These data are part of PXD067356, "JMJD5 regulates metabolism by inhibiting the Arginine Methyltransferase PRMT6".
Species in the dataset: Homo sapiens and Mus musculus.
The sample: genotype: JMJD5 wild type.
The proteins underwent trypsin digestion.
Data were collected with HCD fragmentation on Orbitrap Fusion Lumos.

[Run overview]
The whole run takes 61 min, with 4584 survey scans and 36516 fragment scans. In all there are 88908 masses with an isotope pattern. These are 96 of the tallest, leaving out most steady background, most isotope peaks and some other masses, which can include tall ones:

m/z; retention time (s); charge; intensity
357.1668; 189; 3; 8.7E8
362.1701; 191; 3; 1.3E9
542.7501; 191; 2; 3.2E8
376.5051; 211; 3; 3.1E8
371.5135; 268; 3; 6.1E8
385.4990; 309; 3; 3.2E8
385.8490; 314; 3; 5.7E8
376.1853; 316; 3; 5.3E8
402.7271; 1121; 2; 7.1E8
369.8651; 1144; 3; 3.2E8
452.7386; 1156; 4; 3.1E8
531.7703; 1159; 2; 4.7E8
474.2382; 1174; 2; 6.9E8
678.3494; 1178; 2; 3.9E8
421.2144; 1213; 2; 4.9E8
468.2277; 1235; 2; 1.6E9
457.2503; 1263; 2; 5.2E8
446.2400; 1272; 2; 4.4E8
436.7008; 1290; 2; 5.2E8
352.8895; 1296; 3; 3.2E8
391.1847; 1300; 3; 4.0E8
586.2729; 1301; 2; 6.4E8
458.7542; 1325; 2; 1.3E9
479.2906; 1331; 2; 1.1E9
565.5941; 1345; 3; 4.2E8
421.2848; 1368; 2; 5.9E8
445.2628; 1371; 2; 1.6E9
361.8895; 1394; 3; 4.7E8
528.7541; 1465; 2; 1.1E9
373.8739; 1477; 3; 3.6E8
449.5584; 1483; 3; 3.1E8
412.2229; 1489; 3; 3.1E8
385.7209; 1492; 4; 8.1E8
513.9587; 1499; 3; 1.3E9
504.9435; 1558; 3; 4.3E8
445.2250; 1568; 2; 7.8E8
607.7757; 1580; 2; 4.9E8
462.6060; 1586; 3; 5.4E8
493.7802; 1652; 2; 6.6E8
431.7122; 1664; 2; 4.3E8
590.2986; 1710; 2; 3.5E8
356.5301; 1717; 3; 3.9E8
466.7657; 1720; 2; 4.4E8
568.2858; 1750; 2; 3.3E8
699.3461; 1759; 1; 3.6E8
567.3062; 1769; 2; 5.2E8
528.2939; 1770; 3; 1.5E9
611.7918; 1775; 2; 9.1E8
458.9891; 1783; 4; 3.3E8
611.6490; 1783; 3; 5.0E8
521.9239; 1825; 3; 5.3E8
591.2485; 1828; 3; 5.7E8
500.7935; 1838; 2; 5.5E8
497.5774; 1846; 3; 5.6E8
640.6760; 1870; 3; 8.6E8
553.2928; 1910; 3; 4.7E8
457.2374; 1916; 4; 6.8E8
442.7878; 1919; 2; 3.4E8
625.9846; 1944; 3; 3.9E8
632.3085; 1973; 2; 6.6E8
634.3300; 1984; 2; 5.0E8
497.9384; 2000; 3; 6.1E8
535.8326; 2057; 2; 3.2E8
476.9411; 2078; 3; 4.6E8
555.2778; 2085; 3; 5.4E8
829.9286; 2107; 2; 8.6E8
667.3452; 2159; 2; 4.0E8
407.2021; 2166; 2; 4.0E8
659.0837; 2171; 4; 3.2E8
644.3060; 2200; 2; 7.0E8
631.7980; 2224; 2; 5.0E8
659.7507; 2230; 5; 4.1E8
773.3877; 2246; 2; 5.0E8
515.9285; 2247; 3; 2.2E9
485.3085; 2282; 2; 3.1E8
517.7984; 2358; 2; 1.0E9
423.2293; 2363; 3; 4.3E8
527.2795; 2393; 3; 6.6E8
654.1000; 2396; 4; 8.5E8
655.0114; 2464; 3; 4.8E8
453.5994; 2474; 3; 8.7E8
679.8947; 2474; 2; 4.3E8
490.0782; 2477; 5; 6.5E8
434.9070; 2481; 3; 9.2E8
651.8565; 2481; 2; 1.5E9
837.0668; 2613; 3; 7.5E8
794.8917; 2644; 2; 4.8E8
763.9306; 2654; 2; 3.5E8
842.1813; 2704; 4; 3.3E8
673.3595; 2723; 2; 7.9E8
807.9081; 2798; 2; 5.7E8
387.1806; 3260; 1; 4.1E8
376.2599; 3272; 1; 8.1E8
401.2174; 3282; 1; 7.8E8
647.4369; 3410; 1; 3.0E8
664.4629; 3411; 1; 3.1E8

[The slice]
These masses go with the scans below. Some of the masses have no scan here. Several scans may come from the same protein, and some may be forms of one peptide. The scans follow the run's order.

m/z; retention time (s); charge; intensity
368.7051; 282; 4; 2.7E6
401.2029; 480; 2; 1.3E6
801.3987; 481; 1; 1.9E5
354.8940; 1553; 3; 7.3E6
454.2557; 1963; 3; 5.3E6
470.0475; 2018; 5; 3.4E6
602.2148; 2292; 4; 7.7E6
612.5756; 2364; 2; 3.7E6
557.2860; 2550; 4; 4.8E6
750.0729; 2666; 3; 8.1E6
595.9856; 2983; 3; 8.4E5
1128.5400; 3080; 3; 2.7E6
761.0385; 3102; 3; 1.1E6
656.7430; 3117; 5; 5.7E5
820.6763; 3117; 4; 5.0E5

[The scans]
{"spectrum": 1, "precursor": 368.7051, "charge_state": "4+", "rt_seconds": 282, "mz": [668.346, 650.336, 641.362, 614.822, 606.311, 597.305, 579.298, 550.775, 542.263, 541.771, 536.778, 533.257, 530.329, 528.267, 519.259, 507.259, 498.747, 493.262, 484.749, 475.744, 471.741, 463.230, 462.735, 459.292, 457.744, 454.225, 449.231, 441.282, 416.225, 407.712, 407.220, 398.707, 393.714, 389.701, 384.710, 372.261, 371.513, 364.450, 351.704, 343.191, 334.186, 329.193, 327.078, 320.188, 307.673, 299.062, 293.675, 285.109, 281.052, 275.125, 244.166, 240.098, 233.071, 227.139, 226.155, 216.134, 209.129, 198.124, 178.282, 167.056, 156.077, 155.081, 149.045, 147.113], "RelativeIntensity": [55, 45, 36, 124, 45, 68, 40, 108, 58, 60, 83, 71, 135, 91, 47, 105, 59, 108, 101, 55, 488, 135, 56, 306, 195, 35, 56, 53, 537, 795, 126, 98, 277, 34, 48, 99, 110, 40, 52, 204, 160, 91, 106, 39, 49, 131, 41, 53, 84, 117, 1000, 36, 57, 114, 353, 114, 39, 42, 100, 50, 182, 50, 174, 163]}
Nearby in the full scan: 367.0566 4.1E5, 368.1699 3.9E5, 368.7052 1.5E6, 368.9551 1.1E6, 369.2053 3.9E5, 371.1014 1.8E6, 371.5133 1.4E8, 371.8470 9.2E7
Proposed sequence: EARRTAEQASKPK, almost certain, 99%
From: Zinc finger C3H1 domain-containing protein (ZFC3H1, O60293)
Fragment annotation: 147.113 y(1), 244.166 y(2), 372.261 y(3), 459.292 y(4), 530.329 y(5), 307.673 b(5)(2+), 343.191 b(6)(2+), 407.712 b(7)(2+), 471.741 b(8)(2+), 507.259 b(9)(2+), 550.775 b(10)(2+), 614.822 b(11)(2+), 226.155 y(2)-H2O, 227.139 y(2)-NH3, 441.282 y(4)-H2O, 641.362 y(6)-NH3, 597.305 b(5)-NH3, 668.346 b(6)-NH3, 334.186 b(6)-H2O(2+), 398.707 b(7)-H2O(2+), 462.735 b(8)-H2O(2+), 463.230 b(8)-NH3(2+), 498.747 b(9)-NH3(2+), 541.771 b(10)-H2O(2+), 542.263 b(10)-NH3(2+), 606.311 b(11)-NH3(2+), 329.193 a(3), 364.450 precursor-NH3(4+), 198.124 internal-SK-H2O, 216.134 internal-SK

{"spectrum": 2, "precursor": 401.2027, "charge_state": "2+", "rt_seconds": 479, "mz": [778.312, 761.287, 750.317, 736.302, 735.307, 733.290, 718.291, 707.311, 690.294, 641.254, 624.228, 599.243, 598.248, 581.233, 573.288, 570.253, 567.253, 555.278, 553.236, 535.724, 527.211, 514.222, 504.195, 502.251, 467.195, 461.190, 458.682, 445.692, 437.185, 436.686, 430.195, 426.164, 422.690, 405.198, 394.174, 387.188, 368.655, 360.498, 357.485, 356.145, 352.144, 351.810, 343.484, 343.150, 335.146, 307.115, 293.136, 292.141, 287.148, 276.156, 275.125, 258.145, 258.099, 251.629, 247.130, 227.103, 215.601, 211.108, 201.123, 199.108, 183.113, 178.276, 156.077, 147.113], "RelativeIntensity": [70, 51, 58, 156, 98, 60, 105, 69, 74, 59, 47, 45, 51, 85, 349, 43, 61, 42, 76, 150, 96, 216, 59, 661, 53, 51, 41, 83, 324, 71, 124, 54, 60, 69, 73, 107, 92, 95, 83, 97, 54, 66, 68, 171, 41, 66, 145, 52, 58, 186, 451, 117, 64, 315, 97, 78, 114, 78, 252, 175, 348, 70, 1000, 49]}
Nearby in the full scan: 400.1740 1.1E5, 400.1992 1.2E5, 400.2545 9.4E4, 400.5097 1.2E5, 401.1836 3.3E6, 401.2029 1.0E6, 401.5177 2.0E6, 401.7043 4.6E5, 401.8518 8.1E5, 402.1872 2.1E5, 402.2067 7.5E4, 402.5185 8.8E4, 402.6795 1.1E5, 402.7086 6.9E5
Proposed sequence: EVAPEEK, almost certain, 98%
From: Zinc finger C3H1 domain-containing protein (ZFC3H1, O60293)
Fragment annotation: 147.113 y(1), 276.156 y(2), 405.198 y(3), 502.251 y(4), 251.629 y(4)(2+), 573.288 y(5), 287.148 y(5)(2+), 258.145 y(2)-H2O, 387.188 y(3)-H2O, 555.278 y(5)-H2O, 211.108 b(2)-H2O, 201.123 a(2), 356.145 internal-PEE

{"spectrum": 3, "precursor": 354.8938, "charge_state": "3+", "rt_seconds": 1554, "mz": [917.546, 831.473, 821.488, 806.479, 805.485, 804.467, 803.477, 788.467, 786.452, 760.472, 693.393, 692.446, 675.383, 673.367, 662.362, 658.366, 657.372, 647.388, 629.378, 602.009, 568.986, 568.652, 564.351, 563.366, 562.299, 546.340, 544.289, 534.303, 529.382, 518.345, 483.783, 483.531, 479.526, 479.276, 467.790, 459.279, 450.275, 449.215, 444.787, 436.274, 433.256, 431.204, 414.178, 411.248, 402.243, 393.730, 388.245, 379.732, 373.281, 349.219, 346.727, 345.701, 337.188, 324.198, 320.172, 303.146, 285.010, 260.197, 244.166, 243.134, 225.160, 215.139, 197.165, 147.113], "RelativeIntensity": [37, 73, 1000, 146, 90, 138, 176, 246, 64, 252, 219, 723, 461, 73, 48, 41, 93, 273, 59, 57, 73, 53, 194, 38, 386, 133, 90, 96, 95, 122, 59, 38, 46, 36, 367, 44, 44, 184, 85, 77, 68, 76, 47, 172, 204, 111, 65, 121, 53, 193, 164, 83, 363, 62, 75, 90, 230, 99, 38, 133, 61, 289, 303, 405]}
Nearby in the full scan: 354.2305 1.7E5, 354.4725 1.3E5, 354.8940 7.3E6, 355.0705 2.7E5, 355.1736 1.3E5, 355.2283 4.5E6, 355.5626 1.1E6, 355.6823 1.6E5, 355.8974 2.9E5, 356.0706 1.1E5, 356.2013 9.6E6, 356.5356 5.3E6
Proposed sequence: KIEYRLLK, almost certain, 99%
From: Zinc finger C3H1 domain-containing protein (ZFC3H1, O60293)
Fragment annotation: 147.113 y(1), 260.197 y(2), 373.281 y(3), 529.382 y(4), 692.446 y(5), 346.727 y(5)(2+), 821.488 y(6), 411.248 y(6)(2+), 467.790 y(7)(2+), 345.701 b(5)(2+), 803.477 b(6), 402.243 b(6)(2+), 804.467 y(6)-NH3, 917.546 y(7)-NH3, 459.279 y(7)-NH3(2+), 225.160 b(2)-NH3, 673.367 b(5)-NH3, 337.188 b(5)-NH3(2+), 786.452 b(6)-NH3, 393.730 b(6)-NH3(2+), 450.275 b(7)-NH3(2+), 349.219 precursor-NH3(3+), 215.139 internal-IE-CO, 243.134 internal-IE, 320.172 internal-YR, 431.204 internal-EYR-H2O, 433.256 internal-YRL, 449.215 internal-EYR, 546.340 internal-YRLL, 562.299 internal-IEYR

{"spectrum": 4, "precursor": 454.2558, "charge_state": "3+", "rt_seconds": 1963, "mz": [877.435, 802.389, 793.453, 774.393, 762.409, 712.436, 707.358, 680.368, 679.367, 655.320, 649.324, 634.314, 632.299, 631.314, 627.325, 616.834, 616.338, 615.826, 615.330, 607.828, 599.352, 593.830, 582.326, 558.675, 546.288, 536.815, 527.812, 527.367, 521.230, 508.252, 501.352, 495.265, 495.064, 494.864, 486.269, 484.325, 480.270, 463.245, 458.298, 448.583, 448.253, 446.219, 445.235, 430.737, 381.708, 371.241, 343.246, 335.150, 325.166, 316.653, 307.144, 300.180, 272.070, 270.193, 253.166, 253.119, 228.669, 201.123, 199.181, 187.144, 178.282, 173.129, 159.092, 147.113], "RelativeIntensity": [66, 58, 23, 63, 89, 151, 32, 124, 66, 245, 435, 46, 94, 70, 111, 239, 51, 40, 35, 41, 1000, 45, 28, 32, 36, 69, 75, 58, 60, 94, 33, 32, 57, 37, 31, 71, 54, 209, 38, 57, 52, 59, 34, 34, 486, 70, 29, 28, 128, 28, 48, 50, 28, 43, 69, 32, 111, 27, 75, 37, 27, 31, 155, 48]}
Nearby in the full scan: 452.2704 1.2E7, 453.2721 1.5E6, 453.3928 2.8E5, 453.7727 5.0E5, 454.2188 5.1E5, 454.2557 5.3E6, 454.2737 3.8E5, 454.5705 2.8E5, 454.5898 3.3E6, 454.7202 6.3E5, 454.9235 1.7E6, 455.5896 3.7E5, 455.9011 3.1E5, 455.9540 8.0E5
Proposed sequence: LRTLDLWRC[Carbamidomethyl]K, almost certain, 99%
From: F-box/LRR-repeat protein 4 (FBXL4, Q9UKA2)
Fragment annotation: 147.113 y(1), 307.144 y(2), 463.245 y(3), 649.324 y(4), 325.166 y(4)(2+), 762.409 y(5), 381.708 y(5)(2+), 877.435 y(6), 546.288 y(8)(2+), 270.193 b(2), 371.241 b(3), 484.325 b(4), 599.352 b(5), 300.180 b(5)(2+), 712.436 b(6), 527.812 b(8)(2+), 607.828 b(9)(2+), 445.235 y(3)-H2O, 446.219 y(3)-NH3, 631.314 y(4)-H2O, 632.299 y(4)-NH3, 316.653 y(4)-NH3(2+), 615.330 y(9)-H2O(2+), 615.826 y(9)-NH3(2+), 253.166 b(2)-NH3, 582.326 b(5)-NH3, 343.246 a(3), 448.253 precursor-H2O(3+), 448.583 precursor-NH3(3+), 486.269 internal-RTLD, 159.092 imm(W)

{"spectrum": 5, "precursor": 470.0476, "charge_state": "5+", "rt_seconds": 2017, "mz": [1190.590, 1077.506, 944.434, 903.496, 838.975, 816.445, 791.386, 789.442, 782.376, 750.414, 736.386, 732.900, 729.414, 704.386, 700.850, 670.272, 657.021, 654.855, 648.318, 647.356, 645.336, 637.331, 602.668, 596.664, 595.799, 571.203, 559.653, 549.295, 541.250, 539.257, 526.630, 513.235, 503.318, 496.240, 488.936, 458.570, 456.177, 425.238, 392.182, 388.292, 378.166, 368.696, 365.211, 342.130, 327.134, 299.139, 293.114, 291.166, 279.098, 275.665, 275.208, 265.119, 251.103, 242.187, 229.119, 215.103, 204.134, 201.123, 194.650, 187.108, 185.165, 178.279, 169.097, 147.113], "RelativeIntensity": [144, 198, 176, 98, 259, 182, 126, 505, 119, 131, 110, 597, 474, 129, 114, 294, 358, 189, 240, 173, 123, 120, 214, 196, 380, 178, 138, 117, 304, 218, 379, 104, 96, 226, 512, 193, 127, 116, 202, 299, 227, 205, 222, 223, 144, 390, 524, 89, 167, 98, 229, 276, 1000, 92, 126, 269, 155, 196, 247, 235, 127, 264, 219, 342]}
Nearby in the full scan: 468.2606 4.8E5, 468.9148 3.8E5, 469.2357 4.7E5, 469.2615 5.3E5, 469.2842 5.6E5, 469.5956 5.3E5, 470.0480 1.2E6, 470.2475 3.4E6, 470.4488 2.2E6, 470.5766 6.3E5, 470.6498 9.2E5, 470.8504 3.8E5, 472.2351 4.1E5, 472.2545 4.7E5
Proposed sequence: VDYYEVLGVQRHASPEDIKK, almost certain, 99%
From: DnaJ homolog subfamily B member 6 (DNAJB6, O75190)
Fragment annotation: 147.113 y(1), 275.208 y(2), 388.292 y(3), 194.650 y(3)(2+), 503.318 y(4), 729.414 y(6), 365.211 y(6)(2+), 816.445 y(7), 654.855 y(11)(2+), 704.386 y(12)(2+), 732.900 y(13)(2+), 488.936 y(13)(3+), 789.442 y(14)(2+), 526.630 y(14)(3+), 838.975 y(15)(2+), 559.653 y(15)(3+), 903.496 y(16)(2+), 602.668 y(16)(3+), 657.021 y(17)(3+), 215.103 b(2), 378.166 b(3), 670.272 b(5), 187.108 a(2), 201.123 internal-EV-CO, 229.119 internal-EV, 242.187 internal-IK, 251.103 internal-DY-CO, 265.119 internal-YE-CO, 279.098 internal-DY, 293.114 internal-YE, 299.139 internal-YY-CO, 327.134 internal-YY, 342.130 internal-PED, 392.182 internal-YEV, 456.177 internal-YYE, 571.203 internal-DYYE

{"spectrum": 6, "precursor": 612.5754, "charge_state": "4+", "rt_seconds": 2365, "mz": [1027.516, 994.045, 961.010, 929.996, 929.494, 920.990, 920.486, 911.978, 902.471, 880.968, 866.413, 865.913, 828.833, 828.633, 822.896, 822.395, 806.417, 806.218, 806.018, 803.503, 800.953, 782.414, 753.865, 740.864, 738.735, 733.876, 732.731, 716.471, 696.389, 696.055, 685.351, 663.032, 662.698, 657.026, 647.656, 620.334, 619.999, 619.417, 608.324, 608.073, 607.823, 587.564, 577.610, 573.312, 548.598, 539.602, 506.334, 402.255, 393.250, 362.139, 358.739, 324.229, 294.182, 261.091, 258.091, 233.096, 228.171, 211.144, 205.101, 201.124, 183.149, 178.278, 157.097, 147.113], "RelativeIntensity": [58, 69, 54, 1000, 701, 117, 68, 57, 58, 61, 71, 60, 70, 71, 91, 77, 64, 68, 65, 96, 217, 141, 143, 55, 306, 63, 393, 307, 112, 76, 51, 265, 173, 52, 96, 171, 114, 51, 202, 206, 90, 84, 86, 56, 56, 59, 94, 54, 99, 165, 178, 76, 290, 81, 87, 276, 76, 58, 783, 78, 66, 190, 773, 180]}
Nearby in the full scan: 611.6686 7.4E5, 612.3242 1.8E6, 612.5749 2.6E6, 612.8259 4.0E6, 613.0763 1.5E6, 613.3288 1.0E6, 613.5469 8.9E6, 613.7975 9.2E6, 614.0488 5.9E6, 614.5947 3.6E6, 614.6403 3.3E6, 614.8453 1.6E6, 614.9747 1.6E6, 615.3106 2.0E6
Proposed sequence: TMEVKPC[Carbamidomethyl]PFRPYHSPLLVFK isolated at M+1, almost certain, 99%
From: Zinc finger C3H1 domain-containing protein (ZFC3H1, O60293)
Fragment annotation: 147.113 y(1), 294.182 y(2), 393.250 y(3), 506.334 y(4), 619.417 y(5), 716.471 y(6), 358.739 y(6)(2+), 803.503 y(7), 402.255 y(7)(2+), 800.953 y(13)(2+), 880.968 y(14)(2+), 929.494 y(15)(2+), 619.999 y(15)(3+), 662.698 y(16)(3+), 738.735 y(18)(3+), 782.414 y(19)(3+), 233.096 b(2), 362.139 b(3), 753.865 b(12)(2+), 822.395 b(13)(2+), 548.598 b(13)(3+), 865.913 b(14)(2+), 577.610 b(14)(3+), 647.656 b(16)(3+), 1027.516 b(17)(2+), 685.351 b(17)(3+), 920.486 y(15)-H2O(2+), 920.990 y(15)-NH3(2+), 205.101 a(2), 607.823 precursor-H2O(4+), 608.073 precursor-NH3(4+), 183.149 internal-PL-CO, 211.144 internal-PL, 228.171 internal-VK, 258.091 internal-PC[Carbamidomethyl], 261.091 internal-ME, 324.229 internal-PLL, 608.324 precursor-NH3(4+)+i, 620.334 y(15)(3+)+i, 663.032 y(16)(3+)+i, 822.896 b(13)(2+)+i, 866.413 b(14)(2+)+i, 929.996 y(15)(2+)+i

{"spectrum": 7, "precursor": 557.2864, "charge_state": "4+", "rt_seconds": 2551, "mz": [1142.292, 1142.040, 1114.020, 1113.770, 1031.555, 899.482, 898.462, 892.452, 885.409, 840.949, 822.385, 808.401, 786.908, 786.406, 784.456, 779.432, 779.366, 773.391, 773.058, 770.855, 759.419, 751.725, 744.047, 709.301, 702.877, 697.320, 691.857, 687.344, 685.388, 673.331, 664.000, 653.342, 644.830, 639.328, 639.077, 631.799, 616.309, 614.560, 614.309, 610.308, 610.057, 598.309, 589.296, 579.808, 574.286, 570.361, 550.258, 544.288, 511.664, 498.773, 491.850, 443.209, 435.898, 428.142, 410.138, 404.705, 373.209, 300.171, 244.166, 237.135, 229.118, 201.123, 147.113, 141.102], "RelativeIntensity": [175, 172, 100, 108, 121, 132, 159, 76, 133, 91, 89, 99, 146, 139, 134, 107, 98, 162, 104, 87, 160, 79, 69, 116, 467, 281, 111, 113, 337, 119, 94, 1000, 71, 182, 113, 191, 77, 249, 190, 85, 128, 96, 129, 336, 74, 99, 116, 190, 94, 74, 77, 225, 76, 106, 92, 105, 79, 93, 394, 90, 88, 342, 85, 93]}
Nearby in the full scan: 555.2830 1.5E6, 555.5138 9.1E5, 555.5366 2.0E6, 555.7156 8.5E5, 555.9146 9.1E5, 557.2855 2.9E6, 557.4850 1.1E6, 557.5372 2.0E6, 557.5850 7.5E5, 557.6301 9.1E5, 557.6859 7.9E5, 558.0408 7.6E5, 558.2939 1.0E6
Proposed sequence: IWMDYLVFANNRAAGSRNK, almost certain, 99%
From: Zinc finger C3H1 domain-containing protein (ZFC3H1, O60293)
Fragment annotation: 147.113 y(1), 544.288 y(10)(2+), 579.808 y(11)(2+), 653.342 y(12)(2+), 435.898 y(12)(3+), 702.877 y(13)(2+), 759.419 y(14)(2+), 840.949 y(15)(2+), 898.462 y(16)(2+), 300.171 b(2), 709.301 b(5), 822.385 b(6), 644.830 y(12)-NH3(2+), 410.138 internal-MDY

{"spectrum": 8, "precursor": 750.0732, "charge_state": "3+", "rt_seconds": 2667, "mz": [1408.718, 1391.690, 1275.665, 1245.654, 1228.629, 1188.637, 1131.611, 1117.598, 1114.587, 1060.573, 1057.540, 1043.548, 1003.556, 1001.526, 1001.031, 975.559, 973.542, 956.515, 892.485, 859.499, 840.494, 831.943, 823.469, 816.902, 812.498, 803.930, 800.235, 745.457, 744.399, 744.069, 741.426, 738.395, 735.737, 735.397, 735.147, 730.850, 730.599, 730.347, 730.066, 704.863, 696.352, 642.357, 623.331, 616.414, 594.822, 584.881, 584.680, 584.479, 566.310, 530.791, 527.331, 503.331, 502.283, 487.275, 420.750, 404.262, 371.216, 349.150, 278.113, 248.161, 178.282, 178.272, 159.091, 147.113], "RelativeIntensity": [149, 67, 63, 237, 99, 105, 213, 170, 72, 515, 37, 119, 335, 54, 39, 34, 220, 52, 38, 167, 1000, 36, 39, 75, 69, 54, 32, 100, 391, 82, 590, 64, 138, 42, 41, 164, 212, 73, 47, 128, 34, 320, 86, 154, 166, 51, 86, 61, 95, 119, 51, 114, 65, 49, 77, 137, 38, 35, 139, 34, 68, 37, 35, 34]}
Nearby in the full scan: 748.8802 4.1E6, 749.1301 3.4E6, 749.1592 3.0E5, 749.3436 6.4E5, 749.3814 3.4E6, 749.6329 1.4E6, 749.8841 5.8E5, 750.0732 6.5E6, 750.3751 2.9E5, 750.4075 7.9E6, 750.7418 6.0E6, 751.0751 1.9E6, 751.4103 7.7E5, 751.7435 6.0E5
Proposed sequence: [Carbamyl]-TRIIDVVYNASNNELVRTK, more likely than not, 75%
From: Small ribosomal subunit protein eS8 (RPS8, P62241), if the peptide is right
Fragment annotation: 147.113 y(1), 248.161 y(2), 404.262 y(3), 503.331 y(4), 616.414 y(5), 745.457 y(6), 859.499 y(7), 973.542 y(8), 487.275 y(8)(2+), 1060.573 y(9), 530.791 y(9)(2+), 1131.611 y(10), 566.310 y(10)(2+), 1245.654 y(11), 623.331 y(11)(2+), 1408.718 y(12), 704.863 y(12)(2+), 803.930 y(14)(2+), 527.331 b(4), 642.357 b(5), 741.426 b(6), 371.216 b(6)(2+), 840.494 b(7), 420.750 b(7)(2+), 1003.556 b(8), 502.283 b(8)(2+), 1117.598 b(9), 1188.637 b(10), 594.822 b(10)(2+), 1275.665 b(11), 816.902 b(14)(2+), 1001.031 b(17)(2+), 956.515 y(8)-NH3, 1043.548 y(9)-NH3, 1114.587 y(10)-NH3, 1228.629 y(11)-NH3, 1391.690 y(12)-NH3, 696.352 y(12)-NH3(2+), 823.469 b(7)-NH3, 812.498 a(7), 975.559 a(8), 744.069 precursor-H2O(3+), 744.399 precursor-NH3(3+), 278.113 internal-YN, 349.150 internal-YNA, 1001.526 b(17)(2+)+i

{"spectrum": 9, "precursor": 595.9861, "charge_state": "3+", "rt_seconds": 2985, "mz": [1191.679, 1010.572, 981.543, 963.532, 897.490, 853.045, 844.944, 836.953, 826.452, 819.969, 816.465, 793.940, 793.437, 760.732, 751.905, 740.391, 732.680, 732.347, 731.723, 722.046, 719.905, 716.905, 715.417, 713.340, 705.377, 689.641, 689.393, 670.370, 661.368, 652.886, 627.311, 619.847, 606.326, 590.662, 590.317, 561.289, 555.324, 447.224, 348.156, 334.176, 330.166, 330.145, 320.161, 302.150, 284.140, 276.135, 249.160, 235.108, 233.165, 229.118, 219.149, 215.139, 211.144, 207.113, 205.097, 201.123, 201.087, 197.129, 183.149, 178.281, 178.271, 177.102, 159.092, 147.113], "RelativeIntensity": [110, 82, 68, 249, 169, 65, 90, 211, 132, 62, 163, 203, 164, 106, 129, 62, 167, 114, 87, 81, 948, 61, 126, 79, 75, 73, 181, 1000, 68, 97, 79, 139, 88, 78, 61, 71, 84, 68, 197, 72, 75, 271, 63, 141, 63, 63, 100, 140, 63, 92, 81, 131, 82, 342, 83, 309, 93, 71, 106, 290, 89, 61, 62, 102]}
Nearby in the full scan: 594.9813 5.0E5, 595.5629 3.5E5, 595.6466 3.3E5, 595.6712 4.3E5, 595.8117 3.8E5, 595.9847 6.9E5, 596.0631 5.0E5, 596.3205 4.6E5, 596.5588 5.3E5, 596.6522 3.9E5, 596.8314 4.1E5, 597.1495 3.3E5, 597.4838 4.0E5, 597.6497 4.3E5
Proposed sequence: [Acetyl]-ASFVTEVLAHSGRLEK, almost certain, 99%
From: Centromere/kinetochore protein zw10 homolog (ZW10, O43264)
Fragment annotation: 147.113 y(1), 689.393 y(6), 826.452 y(7), 897.490 y(8), 1010.572 y(9), 555.324 y(10)(2+), 619.847 y(11)(2+), 670.370 y(12)(2+), 719.905 y(13)(2+), 793.437 y(14)(2+), 836.953 y(15)(2+), 201.087 b(2), 348.156 b(3), 447.224 b(4), 661.368 y(12)-H2O(2+), 330.145 b(3)-H2O, 320.161 a(3), 590.317 precursor-NH3(3+), 201.123 internal-VT, 207.113 internal-SF-CO, 229.118 internal-EV, 235.108 internal-SF, 330.166 internal-VTE, 334.176 internal-SFV, 793.940 y(14)(2+)+i

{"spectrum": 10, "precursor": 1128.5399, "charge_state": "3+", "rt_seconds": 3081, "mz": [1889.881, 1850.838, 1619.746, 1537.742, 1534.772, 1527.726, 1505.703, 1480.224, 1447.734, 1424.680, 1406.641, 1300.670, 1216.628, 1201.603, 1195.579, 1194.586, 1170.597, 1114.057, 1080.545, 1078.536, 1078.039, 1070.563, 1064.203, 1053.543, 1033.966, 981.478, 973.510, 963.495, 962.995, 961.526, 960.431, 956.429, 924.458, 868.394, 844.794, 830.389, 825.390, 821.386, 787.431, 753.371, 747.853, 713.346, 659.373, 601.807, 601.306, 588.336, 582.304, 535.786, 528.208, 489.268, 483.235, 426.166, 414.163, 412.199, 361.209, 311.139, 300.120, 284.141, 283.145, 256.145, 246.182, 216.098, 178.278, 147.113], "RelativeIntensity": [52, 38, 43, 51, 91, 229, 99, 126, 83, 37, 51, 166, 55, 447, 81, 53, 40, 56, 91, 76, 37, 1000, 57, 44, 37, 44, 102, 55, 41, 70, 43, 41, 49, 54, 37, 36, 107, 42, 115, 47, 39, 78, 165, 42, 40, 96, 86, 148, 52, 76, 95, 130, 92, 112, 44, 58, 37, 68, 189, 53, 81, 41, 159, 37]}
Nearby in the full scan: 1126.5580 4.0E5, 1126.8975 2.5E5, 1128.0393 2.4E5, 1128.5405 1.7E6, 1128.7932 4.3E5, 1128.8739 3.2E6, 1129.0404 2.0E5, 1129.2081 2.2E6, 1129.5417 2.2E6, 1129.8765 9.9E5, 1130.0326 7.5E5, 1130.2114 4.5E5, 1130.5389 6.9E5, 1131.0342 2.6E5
Proposed sequence: FYDPSNDNPSRIVNTESFVMPWQAVQDVK, almost certain, 99%
From: Zinc finger C3H1 domain-containing protein (ZFC3H1, O60293)
Fragment annotation: 147.113 y(1), 246.182 y(2), 361.209 y(3), 489.268 y(4), 588.336 y(5), 659.373 y(6), 787.431 y(7), 973.510 y(8), 1070.563 y(9), 535.786 y(9)(2+), 1201.603 y(10), 601.306 y(10)(2+), 1300.670 y(11), 1447.734 y(12), 1534.772 y(13), 311.139 b(2), 426.166 b(3), 1406.641 b(12), 1505.703 b(13), 1619.746 b(14), 1053.543 y(9)-NH3, 960.431 b(17)-NH3(2+), 1033.966 b(18)-NH3(2+), 283.145 a(2), 216.098 internal-NT, 256.145 internal-PW-CO, 284.141 internal-PW, 300.120 internal-DPS, 412.199 internal-PWQ, 414.163 internal-DPSN, 483.235 internal-PWQA, 528.208 internal-PSNDN, 582.304 internal-PWQAV, 601.807 y(10)(2+)+i

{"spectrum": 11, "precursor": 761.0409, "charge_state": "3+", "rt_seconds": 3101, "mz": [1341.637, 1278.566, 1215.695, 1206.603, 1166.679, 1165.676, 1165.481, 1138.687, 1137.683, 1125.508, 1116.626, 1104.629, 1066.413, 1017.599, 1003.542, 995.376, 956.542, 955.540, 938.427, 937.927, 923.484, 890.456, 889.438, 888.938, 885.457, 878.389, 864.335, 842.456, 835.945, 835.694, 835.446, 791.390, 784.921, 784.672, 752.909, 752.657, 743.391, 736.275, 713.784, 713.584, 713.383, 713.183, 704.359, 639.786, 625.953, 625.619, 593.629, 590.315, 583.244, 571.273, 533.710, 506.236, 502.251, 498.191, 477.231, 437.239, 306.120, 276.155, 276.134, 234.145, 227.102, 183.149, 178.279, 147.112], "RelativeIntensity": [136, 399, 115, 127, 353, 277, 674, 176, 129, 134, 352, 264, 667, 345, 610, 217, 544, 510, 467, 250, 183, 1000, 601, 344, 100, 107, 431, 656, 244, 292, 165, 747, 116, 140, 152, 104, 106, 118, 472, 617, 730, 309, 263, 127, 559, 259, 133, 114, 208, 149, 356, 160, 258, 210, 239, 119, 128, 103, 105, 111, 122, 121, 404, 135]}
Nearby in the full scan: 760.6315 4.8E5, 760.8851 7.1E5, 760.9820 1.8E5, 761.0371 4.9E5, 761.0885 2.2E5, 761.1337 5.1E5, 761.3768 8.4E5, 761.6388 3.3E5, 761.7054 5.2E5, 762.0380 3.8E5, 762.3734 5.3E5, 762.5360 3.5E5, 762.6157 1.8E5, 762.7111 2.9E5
Proposed sequence: DRMSMDQMAVLLVSNINESK, almost certain, 99%
From: Zinc finger C3H1 domain-containing protein (ZFC3H1, O60293)
Fragment annotation: 147.112 y(1), 234.145 y(2), 477.231 y(4), 590.315 y(5), 704.359 y(6), 791.390 y(7), 890.456 y(8), 1003.542 y(9), 1116.626 y(10), 1215.695 y(11), 736.275 b(6), 864.335 b(7), 995.376 b(8), 498.191 b(8)(2+), 1066.413 b(9), 533.710 b(9)(2+), 1165.481 b(10), 583.244 b(10)(2+), 1278.566 b(11), 639.786 b(11)(2+)

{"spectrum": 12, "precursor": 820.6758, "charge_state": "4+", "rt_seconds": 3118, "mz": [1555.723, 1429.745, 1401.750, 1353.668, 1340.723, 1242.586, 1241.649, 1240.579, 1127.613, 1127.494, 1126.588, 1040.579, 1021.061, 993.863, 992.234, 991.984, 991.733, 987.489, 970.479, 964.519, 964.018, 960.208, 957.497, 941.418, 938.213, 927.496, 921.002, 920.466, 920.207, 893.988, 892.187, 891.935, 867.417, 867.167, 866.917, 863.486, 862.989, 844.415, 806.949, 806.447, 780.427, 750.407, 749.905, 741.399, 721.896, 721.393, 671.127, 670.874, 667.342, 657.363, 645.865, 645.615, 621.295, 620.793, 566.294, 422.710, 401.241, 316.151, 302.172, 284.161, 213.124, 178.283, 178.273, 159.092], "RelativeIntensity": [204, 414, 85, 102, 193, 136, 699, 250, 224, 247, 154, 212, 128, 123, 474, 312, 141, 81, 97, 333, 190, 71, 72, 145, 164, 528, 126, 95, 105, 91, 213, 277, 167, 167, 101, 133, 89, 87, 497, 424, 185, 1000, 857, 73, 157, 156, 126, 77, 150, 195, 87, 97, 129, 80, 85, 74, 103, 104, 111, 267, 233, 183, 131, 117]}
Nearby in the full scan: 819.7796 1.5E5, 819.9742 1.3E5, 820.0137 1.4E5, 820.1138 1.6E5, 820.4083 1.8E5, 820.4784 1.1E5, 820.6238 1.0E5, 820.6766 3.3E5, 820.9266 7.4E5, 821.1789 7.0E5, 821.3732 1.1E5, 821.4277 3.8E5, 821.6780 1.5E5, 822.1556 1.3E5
Proposed sequence: [Acetyl]-MQSTSNHLWLLSDILGQGATANVFRGRHK, highly likely, 90%
From: Serine/threonine-protein kinase TBK1 (TBK1, Q9UHD2)
Fragment annotation: 657.363 y(12)(2+), 721.393 y(13)(2+), 749.905 y(14)(2+), 806.447 y(15)(2+), 862.989 y(16)(2+), 964.018 y(18)(2+), 780.427 y(21)(3+), 964.519 y(26)(3+), 941.418 b(8), 1127.494 b(9), 1240.579 b(10), 620.793 b(10)(2+), 1353.668 b(11), 1555.723 b(13), 316.151 internal-LSD, 159.092 imm(W), 721.896 y(13)(2+)+i, 750.407 y(14)(2+)+i, 806.949 y(15)(2+)+i, 863.486 y(16)(2+)+i

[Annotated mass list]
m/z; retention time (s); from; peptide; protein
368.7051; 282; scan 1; EARRTAEQASKPK; ZFC3H1
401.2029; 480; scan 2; EVAPEEK; ZFC3H1
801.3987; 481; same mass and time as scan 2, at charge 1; EVAPEEK; ZFC3H1
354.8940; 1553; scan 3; KIEYRLLK; ZFC3H1
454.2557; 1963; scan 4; LRTLDLWRC[Carbamidomethyl]K; FBXL4
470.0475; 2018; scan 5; VDYYEVLGVQRHASPEDIKK; DNAJB6
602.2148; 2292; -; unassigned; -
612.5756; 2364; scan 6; TMEVKPC[Carbamidomethyl]PFRPYHSPLLVFK isolated at M+1; ZFC3H1
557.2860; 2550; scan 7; IWMDYLVFANNRAAGSRNK; ZFC3H1
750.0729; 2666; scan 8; [Carbamyl]-TRIIDVVYNASNNELVRTK (uncertain); RPS8, if the peptide is right
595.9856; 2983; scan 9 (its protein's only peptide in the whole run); [Acetyl]-ASFVTEVLAHSGRLEK; ZW10 (rests on one peptide)
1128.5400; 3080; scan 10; FYDPSNDNPSRIVNTESFVMPWQAVQDVK; ZFC3H1
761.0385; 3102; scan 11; DRMSMDQMAVLLVSNINESK; ZFC3H1
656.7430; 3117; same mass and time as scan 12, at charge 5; [Acetyl]-MQSTSNHLWLLSDILGQGATANVFRGRHK; TBK1
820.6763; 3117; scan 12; [Acetyl]-MQSTSNHLWLLSDILGQGATANVFRGRHK; TBK1

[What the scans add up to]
- Scans 1, 2, 3, 6, 7, 10 and 11: 7 peptides of Zinc finger C3H1 domain-containing protein (ZFC3H1, O60293). These scans cover residues 284-290, 740-752, 775-782, 1135-1154, 1254-1273, 1542-1570 and 1784-1802 of its 1989 residues.